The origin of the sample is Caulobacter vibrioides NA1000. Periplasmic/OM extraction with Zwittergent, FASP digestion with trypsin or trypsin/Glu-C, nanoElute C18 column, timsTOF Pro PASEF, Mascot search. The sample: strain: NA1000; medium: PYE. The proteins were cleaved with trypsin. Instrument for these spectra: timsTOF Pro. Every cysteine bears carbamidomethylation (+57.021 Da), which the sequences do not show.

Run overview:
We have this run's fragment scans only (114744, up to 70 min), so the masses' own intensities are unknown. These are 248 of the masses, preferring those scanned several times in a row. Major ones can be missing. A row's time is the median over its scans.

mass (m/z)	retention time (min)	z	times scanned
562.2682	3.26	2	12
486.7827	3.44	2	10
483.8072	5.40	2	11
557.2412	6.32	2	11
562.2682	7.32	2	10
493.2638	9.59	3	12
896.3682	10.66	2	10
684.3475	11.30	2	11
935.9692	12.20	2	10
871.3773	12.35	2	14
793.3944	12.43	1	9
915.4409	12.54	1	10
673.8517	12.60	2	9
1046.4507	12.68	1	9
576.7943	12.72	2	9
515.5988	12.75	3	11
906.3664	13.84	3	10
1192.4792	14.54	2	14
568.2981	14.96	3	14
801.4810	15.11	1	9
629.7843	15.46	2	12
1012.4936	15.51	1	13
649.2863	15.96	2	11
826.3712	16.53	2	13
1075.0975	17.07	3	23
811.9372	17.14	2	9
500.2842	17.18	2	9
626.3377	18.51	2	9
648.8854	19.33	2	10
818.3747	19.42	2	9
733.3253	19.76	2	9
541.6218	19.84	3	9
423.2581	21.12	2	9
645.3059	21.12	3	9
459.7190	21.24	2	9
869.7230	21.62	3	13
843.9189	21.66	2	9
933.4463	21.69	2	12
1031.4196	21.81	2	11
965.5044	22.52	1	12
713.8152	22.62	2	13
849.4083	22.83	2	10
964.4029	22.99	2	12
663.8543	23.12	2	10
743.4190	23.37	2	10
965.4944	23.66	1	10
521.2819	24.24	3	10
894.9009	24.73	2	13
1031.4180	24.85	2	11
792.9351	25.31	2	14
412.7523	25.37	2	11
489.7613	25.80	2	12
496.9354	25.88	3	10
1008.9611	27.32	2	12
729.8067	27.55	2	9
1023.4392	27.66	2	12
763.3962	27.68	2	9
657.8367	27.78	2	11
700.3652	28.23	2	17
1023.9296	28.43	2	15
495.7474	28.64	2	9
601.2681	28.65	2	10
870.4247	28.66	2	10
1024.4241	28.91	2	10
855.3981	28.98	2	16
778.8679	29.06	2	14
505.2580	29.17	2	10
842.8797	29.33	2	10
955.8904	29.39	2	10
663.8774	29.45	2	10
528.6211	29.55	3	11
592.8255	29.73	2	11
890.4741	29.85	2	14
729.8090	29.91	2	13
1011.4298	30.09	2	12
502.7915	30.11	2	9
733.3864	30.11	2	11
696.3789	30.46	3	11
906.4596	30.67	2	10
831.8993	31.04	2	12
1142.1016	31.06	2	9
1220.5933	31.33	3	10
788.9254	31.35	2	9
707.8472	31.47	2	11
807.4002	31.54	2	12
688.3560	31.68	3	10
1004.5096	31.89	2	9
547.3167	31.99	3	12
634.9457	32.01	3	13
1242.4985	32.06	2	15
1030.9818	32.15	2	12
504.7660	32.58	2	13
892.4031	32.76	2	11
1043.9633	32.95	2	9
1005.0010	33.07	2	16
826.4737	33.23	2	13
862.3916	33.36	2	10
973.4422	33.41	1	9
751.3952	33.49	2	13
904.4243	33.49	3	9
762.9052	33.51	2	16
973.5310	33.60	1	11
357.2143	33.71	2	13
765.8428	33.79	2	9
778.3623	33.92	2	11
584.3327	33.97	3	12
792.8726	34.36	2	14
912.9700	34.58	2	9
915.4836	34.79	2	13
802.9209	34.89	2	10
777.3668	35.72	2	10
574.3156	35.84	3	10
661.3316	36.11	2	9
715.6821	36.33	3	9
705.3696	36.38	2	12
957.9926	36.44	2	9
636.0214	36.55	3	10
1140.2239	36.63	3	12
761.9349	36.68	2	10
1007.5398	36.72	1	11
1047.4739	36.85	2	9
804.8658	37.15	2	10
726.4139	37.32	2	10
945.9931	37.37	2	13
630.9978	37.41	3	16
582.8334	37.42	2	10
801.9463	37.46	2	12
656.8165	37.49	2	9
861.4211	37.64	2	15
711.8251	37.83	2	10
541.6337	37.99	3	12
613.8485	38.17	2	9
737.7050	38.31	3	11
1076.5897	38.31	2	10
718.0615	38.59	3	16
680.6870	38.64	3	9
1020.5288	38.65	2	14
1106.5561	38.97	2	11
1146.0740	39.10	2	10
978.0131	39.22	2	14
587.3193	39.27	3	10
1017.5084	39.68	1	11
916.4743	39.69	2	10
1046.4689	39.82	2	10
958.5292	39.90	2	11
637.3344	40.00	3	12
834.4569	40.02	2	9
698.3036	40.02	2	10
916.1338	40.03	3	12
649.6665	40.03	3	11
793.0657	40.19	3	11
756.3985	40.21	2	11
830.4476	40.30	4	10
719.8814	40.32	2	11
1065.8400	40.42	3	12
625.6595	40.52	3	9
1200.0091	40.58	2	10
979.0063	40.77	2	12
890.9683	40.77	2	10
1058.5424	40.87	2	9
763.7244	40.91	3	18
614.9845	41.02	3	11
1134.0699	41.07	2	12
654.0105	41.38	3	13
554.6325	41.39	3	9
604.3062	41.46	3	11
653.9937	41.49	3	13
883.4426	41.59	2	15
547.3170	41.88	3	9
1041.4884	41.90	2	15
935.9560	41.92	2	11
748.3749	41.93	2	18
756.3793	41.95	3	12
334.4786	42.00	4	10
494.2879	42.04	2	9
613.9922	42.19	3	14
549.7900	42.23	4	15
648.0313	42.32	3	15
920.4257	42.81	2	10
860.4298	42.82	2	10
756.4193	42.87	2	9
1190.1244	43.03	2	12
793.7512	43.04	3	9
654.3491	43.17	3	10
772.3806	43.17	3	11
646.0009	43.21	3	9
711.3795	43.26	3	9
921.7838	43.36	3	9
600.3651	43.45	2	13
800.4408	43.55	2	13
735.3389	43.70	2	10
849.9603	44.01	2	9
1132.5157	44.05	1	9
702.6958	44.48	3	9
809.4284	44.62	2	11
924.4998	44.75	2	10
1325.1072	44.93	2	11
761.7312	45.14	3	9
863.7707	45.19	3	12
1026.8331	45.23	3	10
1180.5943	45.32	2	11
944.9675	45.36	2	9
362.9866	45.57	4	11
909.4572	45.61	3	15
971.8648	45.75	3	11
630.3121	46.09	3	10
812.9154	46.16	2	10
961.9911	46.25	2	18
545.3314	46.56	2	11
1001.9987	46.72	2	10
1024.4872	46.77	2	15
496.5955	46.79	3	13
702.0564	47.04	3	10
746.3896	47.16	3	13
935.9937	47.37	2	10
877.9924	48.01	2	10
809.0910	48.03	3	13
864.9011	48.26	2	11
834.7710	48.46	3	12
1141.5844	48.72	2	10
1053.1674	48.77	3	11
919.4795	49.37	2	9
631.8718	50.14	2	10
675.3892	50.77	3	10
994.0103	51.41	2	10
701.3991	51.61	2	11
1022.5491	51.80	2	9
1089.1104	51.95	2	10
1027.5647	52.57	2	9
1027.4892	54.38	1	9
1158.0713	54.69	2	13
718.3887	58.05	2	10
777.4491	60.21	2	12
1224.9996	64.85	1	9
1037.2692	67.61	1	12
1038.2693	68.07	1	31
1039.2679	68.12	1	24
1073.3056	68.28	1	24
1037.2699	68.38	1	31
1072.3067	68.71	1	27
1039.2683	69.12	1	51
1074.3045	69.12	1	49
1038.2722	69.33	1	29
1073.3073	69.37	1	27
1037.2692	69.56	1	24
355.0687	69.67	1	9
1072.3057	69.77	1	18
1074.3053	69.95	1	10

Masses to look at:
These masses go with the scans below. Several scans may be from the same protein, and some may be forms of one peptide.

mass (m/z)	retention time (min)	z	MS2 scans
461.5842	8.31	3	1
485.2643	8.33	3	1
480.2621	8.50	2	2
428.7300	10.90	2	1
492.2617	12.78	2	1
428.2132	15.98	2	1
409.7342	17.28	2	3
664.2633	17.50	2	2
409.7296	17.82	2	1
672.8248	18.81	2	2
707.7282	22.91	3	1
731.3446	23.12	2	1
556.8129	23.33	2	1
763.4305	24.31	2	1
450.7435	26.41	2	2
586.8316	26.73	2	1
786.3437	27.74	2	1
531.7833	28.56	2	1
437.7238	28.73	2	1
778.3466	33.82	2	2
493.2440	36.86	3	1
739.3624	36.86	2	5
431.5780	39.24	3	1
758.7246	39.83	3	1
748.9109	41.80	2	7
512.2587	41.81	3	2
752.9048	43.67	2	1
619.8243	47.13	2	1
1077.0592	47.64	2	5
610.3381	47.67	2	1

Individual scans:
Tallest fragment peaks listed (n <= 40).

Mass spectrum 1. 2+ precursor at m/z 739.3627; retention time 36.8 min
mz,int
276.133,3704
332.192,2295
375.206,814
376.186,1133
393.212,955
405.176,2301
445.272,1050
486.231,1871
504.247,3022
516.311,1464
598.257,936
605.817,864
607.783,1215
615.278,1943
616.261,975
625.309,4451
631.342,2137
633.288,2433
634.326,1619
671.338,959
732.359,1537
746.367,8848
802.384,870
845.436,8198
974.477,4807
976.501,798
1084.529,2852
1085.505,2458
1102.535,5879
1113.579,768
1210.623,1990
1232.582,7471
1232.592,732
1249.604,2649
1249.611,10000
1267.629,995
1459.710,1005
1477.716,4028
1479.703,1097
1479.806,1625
Annotated peaks:
- y3 +GQK, 332.19
- y4 +L, 445.27
- y5 +A, 516.31
- y6 +D, 631.34
- y7 +D, 746.37
- y8 +V, 845.44
- y9 +E, 974.48
- y10 +Q, 1102.54
- y11 +F, 1249.60
- y11^2+, 625.31
- b3 +EVF, 376.19
- b4 +Q, 504.25
- b5 +E, 633.29
- b6 +V, 732.36
- y10-H2O, 1084.53
- y10-NH3, 1085.51
- y11-NH3, 1232.58
- b4-H2O, 486.23
- b5-H2O, 615.28
- b5-NH3, 616.26
- parent, 1477.72
- internal FQ, 276.13
- internal FQE, 405.18
First choice: EVFQEVDDALGQK - 99%

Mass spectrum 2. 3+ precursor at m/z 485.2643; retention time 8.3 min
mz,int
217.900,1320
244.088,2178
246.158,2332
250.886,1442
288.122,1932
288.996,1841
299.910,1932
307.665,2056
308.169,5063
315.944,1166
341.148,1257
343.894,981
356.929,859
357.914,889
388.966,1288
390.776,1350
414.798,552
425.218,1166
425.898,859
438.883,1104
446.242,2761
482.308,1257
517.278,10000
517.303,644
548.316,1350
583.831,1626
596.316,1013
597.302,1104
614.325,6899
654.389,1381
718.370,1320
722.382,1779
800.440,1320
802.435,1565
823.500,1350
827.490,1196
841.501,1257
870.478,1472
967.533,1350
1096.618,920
Annotated peaks:
- y2 +AR, 246.16
- y4 +AE, 446.24
- y5 +A, 517.28
- y6 +P, 614.33
- y6^2+, 307.67
- y9 +AGK, 870.48
- y10 +P, 967.53
- y11^2+ +K, 548.32
- y12^2+ +A, 583.83
- b3 +ADT, 288.12
- y6-H2O, 596.32
- y6-NH3, 597.30
- b4-H2O, 341.15
First choice: ADTAKPAGKPAAEAR - 99%

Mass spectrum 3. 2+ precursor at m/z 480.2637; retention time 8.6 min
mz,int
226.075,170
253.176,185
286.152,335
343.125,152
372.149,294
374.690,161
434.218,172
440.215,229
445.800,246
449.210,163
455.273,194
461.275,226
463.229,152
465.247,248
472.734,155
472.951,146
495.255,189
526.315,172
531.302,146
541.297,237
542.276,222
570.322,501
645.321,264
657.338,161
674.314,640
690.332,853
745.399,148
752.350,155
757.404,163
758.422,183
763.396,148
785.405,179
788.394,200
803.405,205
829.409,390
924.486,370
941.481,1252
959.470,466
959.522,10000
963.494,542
Annotated peaks:
- y3 +MQR, 434.22
- y6 +GQA, 690.33
- b4, 455.27
- b5 +A, 526.32
- b6 +M, 657.34
- b7 +Q, 785.41
- y2-NH3, 286.15
- y7-NH3, 829.41
- parent, 959.52
First choice: LRGQAMQR - 90%

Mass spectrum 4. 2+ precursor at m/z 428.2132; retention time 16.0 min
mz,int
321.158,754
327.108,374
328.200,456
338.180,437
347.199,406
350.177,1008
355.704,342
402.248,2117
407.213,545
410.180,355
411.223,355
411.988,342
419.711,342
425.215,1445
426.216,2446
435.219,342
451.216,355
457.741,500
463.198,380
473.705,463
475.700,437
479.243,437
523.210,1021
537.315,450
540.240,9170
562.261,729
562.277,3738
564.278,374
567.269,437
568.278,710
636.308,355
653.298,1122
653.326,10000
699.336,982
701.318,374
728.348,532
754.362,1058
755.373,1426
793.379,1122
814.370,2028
Annotated peaks:
- y2 +YR, 338.18
- y3 +S, 425.22
- y4 +D, 540.24
- y5 +L, 653.33
- y6 +T, 754.36
- y2-NH3, 321.16
- y4-NH3, 523.21
- y5-NH3, 636.31
First choice: TTLDSYR - 99%

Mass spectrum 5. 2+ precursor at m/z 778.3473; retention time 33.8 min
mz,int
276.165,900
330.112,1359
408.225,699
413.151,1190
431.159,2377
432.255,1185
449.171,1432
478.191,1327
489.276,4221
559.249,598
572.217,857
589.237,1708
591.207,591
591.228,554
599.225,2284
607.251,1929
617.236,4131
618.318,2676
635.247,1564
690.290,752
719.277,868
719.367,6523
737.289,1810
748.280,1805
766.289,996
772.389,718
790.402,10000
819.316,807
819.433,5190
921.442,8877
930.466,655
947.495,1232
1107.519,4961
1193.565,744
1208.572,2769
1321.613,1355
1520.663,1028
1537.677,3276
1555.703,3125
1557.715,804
Annotated peaks:
- y2 +TR, 276.17
- y4 +GV, 432.26
- y5 +G, 489.28
- y6 +E, 618.32
- y7 +T, 719.37
- y8 +A, 790.40
- y9 +M, 921.44
- y10 +W, 1107.52
- y11 +T, 1208.57
- b4, 449.17
- b5 +W, 635.25
- b6 +M, 766.29
- y8-H2O, 772.39
- b3-H2O, 330.11
- b4-H2O, 431.16
- b5-H2O, 617.24
- b6-H2O, 748.28
- b7-H2O, 819.32
- a5, 607.25
First choice: ESMTWMATEGGVTR - 99%
Probably mixed in: FSQDMQPTNVFGGK (2+, m/z 778.36): y4 408.23, b4 478.19, b6 737.29, y8 819.43, y9 947.50, y11 1193.57, y12 1321.61

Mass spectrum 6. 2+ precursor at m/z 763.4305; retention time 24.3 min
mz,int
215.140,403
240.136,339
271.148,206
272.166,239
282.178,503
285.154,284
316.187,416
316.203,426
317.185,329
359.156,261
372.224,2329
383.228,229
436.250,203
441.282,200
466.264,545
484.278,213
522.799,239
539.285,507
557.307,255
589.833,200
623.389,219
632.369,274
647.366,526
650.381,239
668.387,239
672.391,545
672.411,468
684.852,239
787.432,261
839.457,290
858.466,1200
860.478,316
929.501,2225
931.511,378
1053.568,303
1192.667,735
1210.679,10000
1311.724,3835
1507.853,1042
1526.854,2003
Annotated peaks:
- y4, 372.22
- y7 +TAK, 672.41
- y8 +D, 787.43
- y9 +A, 858.47
- y10 +A, 929.50
- y13 +PAI, 1210.68
- y14 +T, 1311.72
- b2 +TL, 215.14
- b3 +T, 316.19
- b5 +PA, 484.28
- b7 +IA, 668.39
- y13-H2O, 1192.67
- y14-H2O^2+, 647.37
- b5-H2O, 466.26
- b7-H2O, 650.38
- internal AADT, 359.16
- internal LTPA, 383.23
- internal PAIAAD, 539.29
First choice: TLTPAIAADTAKPAGK - 99%

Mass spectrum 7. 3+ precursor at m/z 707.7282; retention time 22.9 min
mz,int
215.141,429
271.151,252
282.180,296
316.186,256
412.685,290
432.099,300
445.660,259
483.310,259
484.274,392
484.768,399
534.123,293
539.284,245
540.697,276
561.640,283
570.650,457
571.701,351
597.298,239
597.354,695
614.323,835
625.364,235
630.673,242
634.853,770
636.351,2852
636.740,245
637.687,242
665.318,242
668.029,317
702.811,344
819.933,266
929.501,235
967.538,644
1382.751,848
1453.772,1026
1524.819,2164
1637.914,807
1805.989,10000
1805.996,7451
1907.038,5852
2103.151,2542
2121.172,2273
Against scan 6, the neutral mass is about 595.32 Da heavier. The peaks in common include scan 6's b2, b3 and b5. Moved by the same mass: that scan's y4 to 967.54 (y10 here), y8 to 1382.75 (y14 here), y9 to 1453.77 (y15 here), y10 to 1524.82 (y16 here), y13 to 1805.99 (y19 here).
Annotated peaks:
- y6, 614.32
- y10, 967.54
- y14, 1382.75
- y15 +A, 1453.77
- y16 +A, 1524.82
- y17 +I, 1637.91
- y19 +PA, 1805.99
- y20 +T, 1907.04
- y20^3+, 636.35
- b2 +TL, 215.14
- b3 +T, 316.19
- b5 +PA, 484.27
- b6 +I, 597.35
- y6-NH3, 597.30
- y13-H2O^2+, 625.36
- b20-H2O^2+, 929.50
- parent, 2121.17
- internal PAI, 282.18
- internal PAIAAD, 539.28
First choice: TLTPAIAADTAKPAGKPAAEAR - 90%

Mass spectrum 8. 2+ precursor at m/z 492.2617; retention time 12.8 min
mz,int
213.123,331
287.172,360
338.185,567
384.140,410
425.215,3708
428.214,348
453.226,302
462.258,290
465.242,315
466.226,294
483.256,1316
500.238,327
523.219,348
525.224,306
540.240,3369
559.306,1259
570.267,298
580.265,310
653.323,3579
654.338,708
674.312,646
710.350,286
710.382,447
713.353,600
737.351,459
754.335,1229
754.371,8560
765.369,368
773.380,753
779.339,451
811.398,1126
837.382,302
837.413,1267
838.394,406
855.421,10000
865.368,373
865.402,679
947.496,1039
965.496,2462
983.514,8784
Compared with scan 4, this peptide measures about 128.10 Da heavier. Shared peaks include scan 4's y2, y3, y4, y5 and y6.
Annotated peaks:
- y2 +YR, 338.19
- y3 +S, 425.22
- y4 +D, 540.24
- y5 +L, 653.32
- y6 +T, 754.37
- y7 +T, 855.42
- y7^2+, 428.21
- b5, 559.31
- y4-NH3, 523.22
- y6-NH3, 737.35
- y7-H2O, 837.41
- y7-NH3, 838.39
- b2-NH3, 213.12
- parent-H2O^2+, 483.26
- parent, 983.51
First choice: KTTLDSYR - 99%

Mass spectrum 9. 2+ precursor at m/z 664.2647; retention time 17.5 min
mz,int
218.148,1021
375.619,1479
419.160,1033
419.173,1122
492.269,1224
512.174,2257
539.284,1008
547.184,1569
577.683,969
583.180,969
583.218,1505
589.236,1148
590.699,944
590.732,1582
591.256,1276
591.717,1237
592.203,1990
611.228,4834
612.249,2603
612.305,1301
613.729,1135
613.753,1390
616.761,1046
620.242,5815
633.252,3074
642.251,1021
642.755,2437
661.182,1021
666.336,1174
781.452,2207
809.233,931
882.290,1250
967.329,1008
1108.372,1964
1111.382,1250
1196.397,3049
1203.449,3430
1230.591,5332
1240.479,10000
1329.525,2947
Annotated peaks: no ion series assigned
First choice: not identified

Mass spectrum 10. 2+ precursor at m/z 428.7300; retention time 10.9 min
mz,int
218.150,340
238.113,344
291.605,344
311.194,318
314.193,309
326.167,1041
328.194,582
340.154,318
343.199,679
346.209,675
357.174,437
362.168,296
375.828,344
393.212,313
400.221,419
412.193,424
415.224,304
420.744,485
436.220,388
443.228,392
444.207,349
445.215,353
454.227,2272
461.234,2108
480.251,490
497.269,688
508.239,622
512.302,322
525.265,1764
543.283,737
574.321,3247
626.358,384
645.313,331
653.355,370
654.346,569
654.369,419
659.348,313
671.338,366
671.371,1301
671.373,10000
Annotated peaks:
- y2 +AK, 218.15
- y3 +Q, 346.21
- y4 +D, 461.23
- y5 +L, 574.32
- y6 +P, 671.37
- y7^2+ +Q, 400.22
- y4-H2O, 443.23
- y4-NH3, 444.21
- y6-NH3, 654.35
- internal LDQ, 357.17
- internal QPLD, 454.23
- internal PLDQA, 525.27
First choice: GQPLDQAK - 99%

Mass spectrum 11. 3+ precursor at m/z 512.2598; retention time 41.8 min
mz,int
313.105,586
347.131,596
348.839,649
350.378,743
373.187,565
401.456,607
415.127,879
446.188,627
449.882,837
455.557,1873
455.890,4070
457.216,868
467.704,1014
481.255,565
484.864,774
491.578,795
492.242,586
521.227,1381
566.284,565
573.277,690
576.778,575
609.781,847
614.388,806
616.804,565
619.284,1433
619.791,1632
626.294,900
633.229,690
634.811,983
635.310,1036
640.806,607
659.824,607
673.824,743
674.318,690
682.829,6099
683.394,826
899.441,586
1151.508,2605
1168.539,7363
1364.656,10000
Annotated peaks: no ion series assigned
First choice: unassigned

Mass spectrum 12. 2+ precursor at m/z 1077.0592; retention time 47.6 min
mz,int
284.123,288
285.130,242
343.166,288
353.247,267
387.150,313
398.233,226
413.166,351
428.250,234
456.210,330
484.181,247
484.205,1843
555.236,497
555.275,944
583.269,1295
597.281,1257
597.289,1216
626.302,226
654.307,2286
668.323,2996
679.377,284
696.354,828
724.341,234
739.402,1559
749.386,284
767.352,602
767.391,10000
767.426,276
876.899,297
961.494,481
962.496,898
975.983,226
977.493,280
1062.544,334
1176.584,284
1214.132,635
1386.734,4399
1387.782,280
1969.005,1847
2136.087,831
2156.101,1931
Annotated peaks:
- y9, 961.49
- y10 +T, 1062.54
- y11 +N, 1176.58
- y13 +PL, 1386.73
- y19, 1969.01
- b6, 597.29
- b7 +A, 668.32
- b8 +V, 767.39
- y19-H2O^2+, 975.98
- b8-H2O, 749.39
- a8, 739.40
- internal APD, 284.12
- internal DAEA, 387.15
- internal PDAE, 413.17
- internal PDAEA, 484.21
- internal PDAEAV, 583.27
First choice: IAPDAEAVPLNTPADLEAFAK - 90%

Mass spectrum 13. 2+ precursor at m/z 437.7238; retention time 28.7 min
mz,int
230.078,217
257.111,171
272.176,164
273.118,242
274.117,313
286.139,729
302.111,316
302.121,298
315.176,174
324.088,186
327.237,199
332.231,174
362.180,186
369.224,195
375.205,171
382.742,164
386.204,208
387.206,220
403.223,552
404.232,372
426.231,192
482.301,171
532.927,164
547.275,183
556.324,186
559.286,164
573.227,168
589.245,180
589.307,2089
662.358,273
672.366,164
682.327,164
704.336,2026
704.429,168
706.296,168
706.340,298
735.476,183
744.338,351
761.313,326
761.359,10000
Annotated peaks:
- y4, 589.31
- y5 +D, 704.34
- y6 +G, 761.36
- b3 +IGD, 286.14
- y2-NH3, 273.12
- y3-NH3, 386.20
- y6-NH3, 744.34
- b6-H2O, 682.33
- internal DW-CO, 274.12
- internal DW, 302.11
First choice: IGDWIDR - 99%

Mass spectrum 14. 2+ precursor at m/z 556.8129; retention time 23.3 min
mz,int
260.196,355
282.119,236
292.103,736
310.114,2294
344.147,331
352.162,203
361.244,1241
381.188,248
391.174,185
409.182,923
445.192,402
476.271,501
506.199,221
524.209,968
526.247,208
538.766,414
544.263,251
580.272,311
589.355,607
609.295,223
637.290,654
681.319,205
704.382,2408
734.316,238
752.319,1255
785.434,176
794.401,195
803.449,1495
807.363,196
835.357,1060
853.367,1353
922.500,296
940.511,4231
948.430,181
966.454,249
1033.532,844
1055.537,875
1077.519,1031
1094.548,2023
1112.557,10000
Annotated peaks:
- y7, 785.43
First choice: GAAKVFTHGPK - 55%; alternatively something else - 45%
Probably mixed in: GDHVDLDTLK (2+, m/z 556.78): y2 260.20, b3 310.11, y3 361.24, b4 409.18, y4 476.27, b5 524.21, y5 589.36, b6 637.29, y6 704.38, b7 752.32, y7 803.45, b8 853.37, y8 940.51, b9 966.45, y9 1055.54

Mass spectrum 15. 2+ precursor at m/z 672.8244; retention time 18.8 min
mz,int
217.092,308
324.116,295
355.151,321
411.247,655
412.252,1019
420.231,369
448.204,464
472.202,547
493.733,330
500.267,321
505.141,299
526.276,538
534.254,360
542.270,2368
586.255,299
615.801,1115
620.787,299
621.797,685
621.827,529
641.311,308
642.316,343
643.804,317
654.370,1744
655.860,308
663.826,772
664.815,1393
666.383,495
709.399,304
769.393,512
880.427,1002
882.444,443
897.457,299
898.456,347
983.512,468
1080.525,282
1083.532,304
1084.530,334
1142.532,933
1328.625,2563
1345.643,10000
Annotated peaks:
- y3 +HVR, 411.25
- y4 +D, 526.28
- y5 +K, 654.37
- y6 +D, 769.39
- y7 +Q, 897.46
- y8 +W, 1083.53
- y8^2+, 542.27
- y9^2+ +F, 615.80
- b3 +NFW, 448.20
- y7-NH3, 880.43
- parent-H2O^2+, 663.83
- y8 13C, 1084.53
First choice: NFWQDKDHVR - 99%

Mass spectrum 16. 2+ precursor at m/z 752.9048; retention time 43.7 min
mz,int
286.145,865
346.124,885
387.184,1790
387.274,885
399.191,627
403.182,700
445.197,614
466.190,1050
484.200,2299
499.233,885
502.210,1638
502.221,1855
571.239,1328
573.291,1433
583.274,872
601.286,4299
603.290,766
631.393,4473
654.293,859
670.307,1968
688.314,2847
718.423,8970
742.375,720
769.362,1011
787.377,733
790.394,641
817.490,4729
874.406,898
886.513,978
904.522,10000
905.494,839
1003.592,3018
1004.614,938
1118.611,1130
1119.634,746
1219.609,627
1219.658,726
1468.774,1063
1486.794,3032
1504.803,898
Annotated peaks:
- y3 +VLR, 387.27
- y5 +PF, 631.39
- y6 +S, 718.42
- y7 +V, 817.49
- y8 +S, 904.52
- y9 +V, 1003.59
- y10 +D, 1118.61
- y11 +T, 1219.66
- b3 +GVE, 286.15
- b4 +T, 387.18
- b5 +D, 502.21
- b6 +V, 601.29
- b7 +S, 688.31
- b8 +V, 787.38
- b9 +S, 874.41
- y8-H2O, 886.51
- b5-H2O, 484.20
- b6-H2O, 583.27
- b7-H2O, 670.31
- b8-H2O, 769.36
- parent, 1504.80
- internal ETD, 346.12
- internal TDVS, 403.18
First choice: GVETDVSVSPFVLR - 99%

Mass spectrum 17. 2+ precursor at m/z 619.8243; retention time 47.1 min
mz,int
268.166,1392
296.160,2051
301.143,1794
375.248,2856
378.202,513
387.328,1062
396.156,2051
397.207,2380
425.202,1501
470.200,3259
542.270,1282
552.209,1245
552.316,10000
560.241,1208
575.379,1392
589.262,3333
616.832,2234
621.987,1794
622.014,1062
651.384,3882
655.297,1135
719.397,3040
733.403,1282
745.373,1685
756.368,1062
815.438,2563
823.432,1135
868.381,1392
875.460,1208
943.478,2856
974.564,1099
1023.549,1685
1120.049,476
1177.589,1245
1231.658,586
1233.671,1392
Annotated peaks:
- y4, 552.32
- y5 +V, 651.38
- y7 +EY, 943.48
- b3 +[Gln->pyro-Glu]-QAL, 296.16
- b4 +E, 425.20
- a3, 268.17
- a4, 397.21
- internal YLT, 378.20
First choice: [Gln->pyro-Glu]-QALEYVYLTR - 90%

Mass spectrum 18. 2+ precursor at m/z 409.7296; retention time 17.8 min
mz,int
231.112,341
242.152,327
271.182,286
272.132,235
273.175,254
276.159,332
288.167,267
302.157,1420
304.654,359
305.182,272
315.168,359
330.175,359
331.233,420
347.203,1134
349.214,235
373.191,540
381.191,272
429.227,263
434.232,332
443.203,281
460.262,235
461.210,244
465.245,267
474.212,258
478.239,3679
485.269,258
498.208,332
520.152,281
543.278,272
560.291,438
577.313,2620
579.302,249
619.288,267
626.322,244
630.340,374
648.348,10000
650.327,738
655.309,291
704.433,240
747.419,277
Annotated peaks:
- y3 +ATR, 347.20
- y4 +M, 478.24
- y5 +V, 577.31
- y6 +A, 648.35
- y7 +V, 747.42
- b3 +AVA, 242.15
- y3-NH3, 330.18
- y4-NH3^2+, 231.11
- y5-NH3, 560.29
- y6-H2O, 630.34
- internal AVMA, 373.19
First choice: AVAVMATR - 99%

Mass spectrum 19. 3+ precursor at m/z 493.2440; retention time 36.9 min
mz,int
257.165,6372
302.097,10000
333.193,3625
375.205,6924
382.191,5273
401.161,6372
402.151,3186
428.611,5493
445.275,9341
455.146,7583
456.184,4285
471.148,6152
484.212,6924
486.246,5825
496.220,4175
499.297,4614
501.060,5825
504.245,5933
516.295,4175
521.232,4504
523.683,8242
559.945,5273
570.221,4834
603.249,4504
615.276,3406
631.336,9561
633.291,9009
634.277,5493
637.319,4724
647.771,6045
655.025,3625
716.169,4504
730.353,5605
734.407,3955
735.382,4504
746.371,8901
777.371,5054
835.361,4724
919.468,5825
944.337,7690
Same neutral mass as scan 1, in a different charge state and at about the same time. The peaks in common include that scan's b4, b5, y4, y6 and y7.
Annotated peaks:
- y4, 445.28
- y6 +DA, 631.34
- y7 +D, 746.37
- b4, 504.25
- b5 +E, 633.29
- y5-NH3, 499.30
- b5-H2O, 615.28
- internal DDA, 302.10
- internal VFQ, 375.21
First choice: EVFQEVDDALGQK - 90%

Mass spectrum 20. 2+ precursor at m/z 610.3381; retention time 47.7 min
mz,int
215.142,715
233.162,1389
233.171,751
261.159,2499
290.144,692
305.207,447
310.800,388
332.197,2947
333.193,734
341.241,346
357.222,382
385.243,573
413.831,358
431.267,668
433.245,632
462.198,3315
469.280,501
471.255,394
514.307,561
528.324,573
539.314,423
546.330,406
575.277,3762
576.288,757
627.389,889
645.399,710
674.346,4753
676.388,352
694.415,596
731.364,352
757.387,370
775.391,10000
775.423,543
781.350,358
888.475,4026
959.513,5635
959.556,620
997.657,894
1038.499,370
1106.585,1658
Annotated peaks:
- y2 +DR, 290.14
- y4 +GD, 462.20
- y5 +L, 575.28
- y6 +V, 674.35
- y7 +T, 775.39
- y8 +L, 888.48
- y9 +A, 959.51
- y10 +F, 1106.59
- b2 +LF, 261.16
- b3 +A, 332.20
- b5 +LT, 546.33
- b6 +V, 645.40
- y7-H2O, 757.39
- y9-H2O^2+, 471.26
- b5-H2O, 528.32
- b6-H2O, 627.39
- a2, 233.16
- internal ALTV, 385.24
- internal FALT, 433.25
First choice: LFALTVLGDDR - 99%

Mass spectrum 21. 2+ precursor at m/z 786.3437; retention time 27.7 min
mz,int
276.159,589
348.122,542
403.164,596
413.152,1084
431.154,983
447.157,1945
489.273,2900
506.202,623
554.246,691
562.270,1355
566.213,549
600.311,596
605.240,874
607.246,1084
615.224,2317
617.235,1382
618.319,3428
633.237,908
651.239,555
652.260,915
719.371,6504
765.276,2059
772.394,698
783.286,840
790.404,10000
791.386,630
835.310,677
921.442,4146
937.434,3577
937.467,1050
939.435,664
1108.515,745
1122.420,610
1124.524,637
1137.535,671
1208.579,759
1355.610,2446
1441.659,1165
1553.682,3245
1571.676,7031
Compared with scan 5, this peptide measures about 15.99 Da heavier. Recurring here: scan 5's y5, y6, y7, y8, y9 and y11. Moved by the same mass: that scan's b5 to 651.24.
Annotated peaks:
- y5, 489.27
- y6 +E, 618.32
- y7 +T, 719.37
- y8 +A, 790.40
- y9 +M, 921.44
- y11 +TW, 1208.58
- y12 +M[Oxidation], 1355.61
- b5, 651.24
- y6-H2O, 600.31
- y8-H2O, 772.39
- b4-H2O, 447.16
- b5-H2O, 633.24
- b7-H2O, 835.31
- b10-H2O, 1122.42
- parent, 1571.68
- internal M[Oxidation]TWM, 566.21
First choice: ESM[Oxidation]TWMATEGGVTR - 55%; alternatively ESMTWM[Oxidation]ATEGGVTR - 40%

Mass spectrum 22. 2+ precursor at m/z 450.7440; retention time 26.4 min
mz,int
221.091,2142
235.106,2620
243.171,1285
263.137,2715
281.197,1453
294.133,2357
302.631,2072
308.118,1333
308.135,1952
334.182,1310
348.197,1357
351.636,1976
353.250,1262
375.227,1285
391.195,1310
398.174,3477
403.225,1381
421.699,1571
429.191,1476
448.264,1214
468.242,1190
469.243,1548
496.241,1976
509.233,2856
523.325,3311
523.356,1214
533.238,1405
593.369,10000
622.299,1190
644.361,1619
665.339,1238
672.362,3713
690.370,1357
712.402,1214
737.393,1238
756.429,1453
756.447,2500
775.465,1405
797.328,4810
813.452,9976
Annotated peaks:
- y5, 593.37
- y6 +Y, 756.43
- y7 +G, 813.45
- b3 +SGY, 308.12
- y2-NH3, 243.17
- internal YAY, 398.17
First choice: SGYAYVLK - 90%

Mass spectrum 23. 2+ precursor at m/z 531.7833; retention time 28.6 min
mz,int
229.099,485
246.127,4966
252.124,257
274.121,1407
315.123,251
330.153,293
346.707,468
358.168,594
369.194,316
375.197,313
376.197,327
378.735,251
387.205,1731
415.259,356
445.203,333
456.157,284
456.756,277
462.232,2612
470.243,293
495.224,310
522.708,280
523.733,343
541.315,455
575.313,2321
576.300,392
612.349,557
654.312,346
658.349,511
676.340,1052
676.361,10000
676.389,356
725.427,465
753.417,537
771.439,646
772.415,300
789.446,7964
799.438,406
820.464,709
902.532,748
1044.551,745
Annotated peaks:
- y4, 375.20
- y5 +S, 462.23
- y6 +L, 575.31
- y7 +T, 676.36
- y8 +I, 789.45
- y9 +L, 902.53
- b2 +CL, 274.12
- b3 +I, 387.21
- y4-NH3, 358.17
- y5-NH3, 445.20
- y7-H2O, 658.35
- y8-H2O, 771.44
- y8-NH3, 772.42
- b3-H2O, 369.19
- b4-H2O, 470.24
- a2, 246.13
First choice: CLITLSNGGK - 99%

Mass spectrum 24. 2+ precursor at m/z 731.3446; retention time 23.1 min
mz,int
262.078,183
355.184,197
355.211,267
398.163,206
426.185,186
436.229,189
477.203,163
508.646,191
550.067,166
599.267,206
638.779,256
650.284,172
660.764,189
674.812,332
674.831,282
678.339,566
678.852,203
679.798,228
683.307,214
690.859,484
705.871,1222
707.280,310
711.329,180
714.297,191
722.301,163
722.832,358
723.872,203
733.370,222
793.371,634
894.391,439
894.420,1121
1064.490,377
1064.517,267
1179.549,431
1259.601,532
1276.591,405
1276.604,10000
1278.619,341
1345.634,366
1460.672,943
Annotated peaks:
- y6, 678.34
- y7 +D, 793.37
- y8 +T, 894.42
- y10 +GL, 1064.52
- y11 +D, 1179.55
- y12 +P, 1276.60
- b4, 398.16
- parent-NH3^2+, 722.83
- internal PDGLTD, 599.27
First choice: NAPDGLTDTVESSR - 90%

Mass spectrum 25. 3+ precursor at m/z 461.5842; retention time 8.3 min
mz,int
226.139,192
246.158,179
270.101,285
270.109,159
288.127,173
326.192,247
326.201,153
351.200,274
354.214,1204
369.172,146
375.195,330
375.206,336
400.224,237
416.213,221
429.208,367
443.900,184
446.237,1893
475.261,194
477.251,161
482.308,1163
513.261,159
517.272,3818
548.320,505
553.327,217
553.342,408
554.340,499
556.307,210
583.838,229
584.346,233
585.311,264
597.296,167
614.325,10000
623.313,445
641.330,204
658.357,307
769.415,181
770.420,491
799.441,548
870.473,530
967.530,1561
Relative to scan 2, this peptide measures about 71.04 Da lighter. Recurring here: scan 2's y2, y4, y5, y6, y9, y10, y11^2+ and y12^2+.
Annotated peaks:
- y2 +AR, 246.16
- y3 +E, 375.20
- y4 +A, 446.24
- y5 +A, 517.27
- y6 +P, 614.33
- y8 +GK, 799.44
- y8^2+, 400.22
- y9 +A, 870.47
- y10 +P, 967.53
- y11^2+ +K, 548.32
- y12^2+ +A, 583.84
- b4, 416.21
- b5 +P, 513.26
- b7 +AG, 641.33
- b8 +K, 769.42
- y4-NH3, 429.21
- y6-NH3, 597.30
- y10-H2O^2+, 475.26
- b3-H2O, 270.11
- b7-H2O, 623.31
- internal KPAG, 354.21
First choice: DTAKPAGKPAAEAR - 99%

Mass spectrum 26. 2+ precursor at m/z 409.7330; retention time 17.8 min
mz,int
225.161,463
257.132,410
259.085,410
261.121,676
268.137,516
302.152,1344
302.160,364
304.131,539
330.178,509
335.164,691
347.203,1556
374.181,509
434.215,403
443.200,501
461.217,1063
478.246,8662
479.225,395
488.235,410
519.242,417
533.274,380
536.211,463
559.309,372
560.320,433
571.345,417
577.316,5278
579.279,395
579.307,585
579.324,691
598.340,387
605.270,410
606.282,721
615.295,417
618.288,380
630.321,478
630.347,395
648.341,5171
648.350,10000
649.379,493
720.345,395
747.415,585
The same precursor as scan 18 and at about the same time. Shared peaks include that scan's y3, y4, y5, y6 and y7.
Annotated peaks:
- y3 +ATR, 347.20
- y4 +M, 478.25
- y5 +V, 577.32
- y6 +A, 648.35
- y7 +V, 747.42
- y3-NH3, 330.18
- y4-NH3, 461.22
- y5-H2O, 559.31
- y6-H2O, 630.35
- internal AVM, 302.15
- internal MAT, 304.13
First choice: AVAVMATR - 99%

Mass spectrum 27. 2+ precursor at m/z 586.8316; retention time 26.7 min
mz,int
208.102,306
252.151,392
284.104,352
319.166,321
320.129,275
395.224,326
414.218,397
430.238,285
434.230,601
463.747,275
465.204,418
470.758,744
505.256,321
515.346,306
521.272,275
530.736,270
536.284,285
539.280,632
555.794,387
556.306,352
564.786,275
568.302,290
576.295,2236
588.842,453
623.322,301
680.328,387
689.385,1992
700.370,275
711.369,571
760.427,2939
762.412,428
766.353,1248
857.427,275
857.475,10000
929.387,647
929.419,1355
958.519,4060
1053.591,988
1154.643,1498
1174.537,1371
Compared with scan 6, the neutral mass is about 353.20 Da lighter. Shifted by that mass: that scan's y8 to 434.23 (y4 here), y9 to 505.26 (y5 here), y10 to 576.30 (y6 here), y13 to 857.48 (y9 here), y14 to 958.52 (y10 here).
Annotated peaks:
- y4, 434.23
- y5 +A, 505.26
- y6 +A, 576.30
- y7 +I, 689.39
- y8 +A, 760.43
- y9 +P, 857.48
- y10 +T, 958.52
- y10-H2O^2+, 470.76
- y11-H2O, 1053.59
- b4-H2O, 395.22
- internal PAIAAD, 539.28
First choice: TLTPAIAADTAK - 99%

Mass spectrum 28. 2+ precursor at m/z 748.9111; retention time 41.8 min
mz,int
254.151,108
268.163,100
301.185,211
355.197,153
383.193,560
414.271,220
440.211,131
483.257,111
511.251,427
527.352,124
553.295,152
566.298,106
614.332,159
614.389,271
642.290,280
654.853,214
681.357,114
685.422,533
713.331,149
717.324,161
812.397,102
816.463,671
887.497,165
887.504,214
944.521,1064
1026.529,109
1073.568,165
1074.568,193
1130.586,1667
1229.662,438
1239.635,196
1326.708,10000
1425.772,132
Annotated peaks:
- y3 +GPK, 301.19
- y4 +I, 414.27
- y5 +L, 527.35
- y6 +S, 614.39
- y7 +A, 685.42
- y8 +M, 816.46
- y9 +A, 887.50
- y10 +G, 944.52
- y11 +E, 1073.57
- y12 +G, 1130.59
- y13 +V, 1229.66
- y14 +P, 1326.71
- y15 +V, 1425.77
- b3 +AVP, 268.16
- b6 +VGE, 553.30
- b8 +GA, 681.36
- b9 +M, 812.40
- y14-H2O^2+, 654.85
- internal PVG, 254.15
- internal PVGE, 383.19
- internal PVGEG, 440.21
- internal PVGEGA, 511.25
- y11 13C, 1074.57
First choice: AVPVGEGAMASLIGPK - 99%

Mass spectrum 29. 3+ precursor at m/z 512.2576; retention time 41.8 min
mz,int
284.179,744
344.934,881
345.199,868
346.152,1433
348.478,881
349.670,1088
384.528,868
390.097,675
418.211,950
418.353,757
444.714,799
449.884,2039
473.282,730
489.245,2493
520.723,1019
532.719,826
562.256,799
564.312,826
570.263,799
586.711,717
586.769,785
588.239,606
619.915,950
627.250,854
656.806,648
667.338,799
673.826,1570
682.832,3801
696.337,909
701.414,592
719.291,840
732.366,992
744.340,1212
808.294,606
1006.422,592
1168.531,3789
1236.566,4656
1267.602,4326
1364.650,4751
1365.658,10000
Annotated peaks:
- y12, 1168.53
- y13 +V, 1267.60
- y14 +P, 1364.65
- y14^2+, 682.83
- y15^2+ +V, 732.37
- y14-H2O^2+, 673.83
First choice: AVPVGEGAMASLIGPK with a calcium ion in place of two protons (+37.947 Da); the site is not settled - 30%; alternatively something else - 70%

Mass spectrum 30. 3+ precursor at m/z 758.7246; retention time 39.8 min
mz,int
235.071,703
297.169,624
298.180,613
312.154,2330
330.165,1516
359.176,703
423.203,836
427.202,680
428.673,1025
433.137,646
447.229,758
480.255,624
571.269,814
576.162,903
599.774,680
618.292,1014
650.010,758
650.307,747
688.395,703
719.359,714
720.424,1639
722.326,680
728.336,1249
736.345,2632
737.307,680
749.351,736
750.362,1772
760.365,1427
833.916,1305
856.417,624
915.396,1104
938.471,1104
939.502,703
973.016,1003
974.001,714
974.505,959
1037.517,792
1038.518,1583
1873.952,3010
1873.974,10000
Annotated peaks:
- y6, 720.42
- y16, 1873.97
- y17^2+ +A, 973.02
- y18^2+ +E, 1037.52
- b3 +LSE, 330.17
- b3-H2O, 312.15
First choice: LSEAPIATDQVEYHPYLSLK - 60%; alternatively something else - 40%

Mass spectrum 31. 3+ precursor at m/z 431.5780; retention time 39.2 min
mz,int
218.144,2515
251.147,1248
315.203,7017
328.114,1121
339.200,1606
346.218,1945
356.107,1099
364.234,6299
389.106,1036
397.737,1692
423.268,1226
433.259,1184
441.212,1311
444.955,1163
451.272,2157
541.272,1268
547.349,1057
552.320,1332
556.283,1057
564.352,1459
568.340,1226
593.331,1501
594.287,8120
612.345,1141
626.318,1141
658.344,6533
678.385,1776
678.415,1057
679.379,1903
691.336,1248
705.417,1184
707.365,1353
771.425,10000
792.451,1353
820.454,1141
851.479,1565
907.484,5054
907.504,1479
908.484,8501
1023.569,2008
Annotated peaks:
- y3 +PAK, 315.20
- y6 +LDD, 658.34
- y7 +L, 771.43
- y8 +H, 908.48
- internal DDP, 328.11
- internal ILH, 364.23
First choice: ASILHLLDDPAK - 90%

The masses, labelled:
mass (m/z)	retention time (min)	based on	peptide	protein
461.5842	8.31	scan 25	DTAKPAGKPAAEAR	Serine protease, peptidase family S9A (A0A0H3CD87)
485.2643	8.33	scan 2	ADTAKPAGKPAAEAR	Serine protease, peptidase family S9A (A0A0H3CD87)
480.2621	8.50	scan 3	LRGQAMQR	Malonyl CoA-acyl carrier protein transacylase (A0A0H3C853)
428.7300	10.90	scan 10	GQPLDQAK	Serine protease, peptidase family S9A (A0A0H3CD87)
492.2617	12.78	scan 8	KTTLDSYR	Serine protease, peptidase family S9A (A0A0H3CD87)
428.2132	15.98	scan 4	TTLDSYR	Serine protease, peptidase family S9A (A0A0H3CD87)
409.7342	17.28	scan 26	AVAVMATR	Serine protease, peptidase family S9A (A0A0H3CD87)
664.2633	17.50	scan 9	unknown	-
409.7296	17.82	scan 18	AVAVMATR	Serine protease, peptidase family S9A (A0A0H3CD87)
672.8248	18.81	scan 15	NFWQDKDHVR	Serine protease, peptidase family S9A (A0A0H3CD87)
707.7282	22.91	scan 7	TLTPAIAADTAKPAGKPAAEAR	Serine protease, peptidase family S9A (A0A0H3CD87)
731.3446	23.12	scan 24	NAPDGLTDTVESSR	Guanine deaminase (A0A0H3CCV3)
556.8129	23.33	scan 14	GAAKVFTHGPK (uncertain)	Serine protease, peptidase family S9A (A0A0H3CD87), if the peptide is right
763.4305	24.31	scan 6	TLTPAIAADTAKPAGK	Serine protease, peptidase family S9A (A0A0H3CD87)
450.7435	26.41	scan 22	SGYAYVLK	Serine protease, peptidase family S9A (A0A0H3CD87)
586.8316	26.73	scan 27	TLTPAIAADTAK	Serine protease, peptidase family S9A (A0A0H3CD87)
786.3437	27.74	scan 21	ESM[Oxidation]TWMATEGGVTR (site uncertain)	Malonyl CoA-acyl carrier protein transacylase (A0A0H3C853)
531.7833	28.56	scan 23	CLITLSNGGK	Serine protease, peptidase family S9A (A0A0H3CD87)
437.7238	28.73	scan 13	IGDWIDR	2,5-diketo-D-gluconic acid reductase (A0A0H3CDD0)
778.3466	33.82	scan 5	ESMTWMATEGGVTR	Malonyl CoA-acyl carrier protein transacylase (A0A0H3C853)
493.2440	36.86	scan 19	EVFQEVDDALGQK	Malonyl CoA-acyl carrier protein transacylase (A0A0H3C853)
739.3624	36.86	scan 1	EVFQEVDDALGQK	Malonyl CoA-acyl carrier protein transacylase (A0A0H3C853)
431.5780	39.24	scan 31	ASILHLLDDPAK	Guanine deaminase (A0A0H3CCV3)
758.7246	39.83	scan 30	LSEAPIATDQVEYHPYLSLK (uncertain)	2,5-diketo-D-gluconic acid reductase (A0A0H3CDD0), if the peptide is right
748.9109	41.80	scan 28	AVPVGEGAMASLIGPK	Malonyl CoA-acyl carrier protein transacylase (A0A0H3C853)
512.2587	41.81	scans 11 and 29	AVPVGEGAMASLIGPK with a calcium ion in place of two protons (+37.947 Da) (unlocalised) (only a guess)	Malonyl CoA-acyl carrier protein transacylase (A0A0H3C853), if the peptide is right
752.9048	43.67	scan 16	GVETDVSVSPFVLR	Serine protease, peptidase family S9A (A0A0H3CD87)
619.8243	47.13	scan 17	[Gln->pyro-Glu]-QALEYVYLTR	Serine protease, peptidase family S9A (A0A0H3CD87)
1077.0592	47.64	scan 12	IAPDAEAVPLNTPADLEAFAK	Malonyl CoA-acyl carrier protein transacylase (A0A0H3C853)
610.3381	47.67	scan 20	LFALTVLGDDR	Guanine deaminase (A0A0H3CCV3)

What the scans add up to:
- Scans 1, 3, 5, 12, 19, 21 and 28: 5 peptides of Malonyl CoA-acyl carrier protein transacylase (CCNA_01746, A0A0H3C853). These scans cover residues 30-42, 118-141, 262-275 and 292-312 of its 314 residues. Scan 29 may belong here too.
- Scans 2, 4, 6, 7, 8, 10, 15, 16, 17, 18, 22, 23, 25, 26 and 27: 14 peptides of Serine protease, peptidase family S9A (CCNA_03802, A0A0H3CD87). These scans cover residues 16-37, 111-120, 125-132, 170-179, 230-237, 242-249, 254-267, 273-280 and 705-714 of its 718 residues. Scan 14 may belong here too.
- Scans 20, 24 and 31: 3 peptides of Guanine deaminase (CCNA_02699, A0A0H3CCV3). These scans cover residues 6-17, 163-176 and 403-413 of its 428 residues.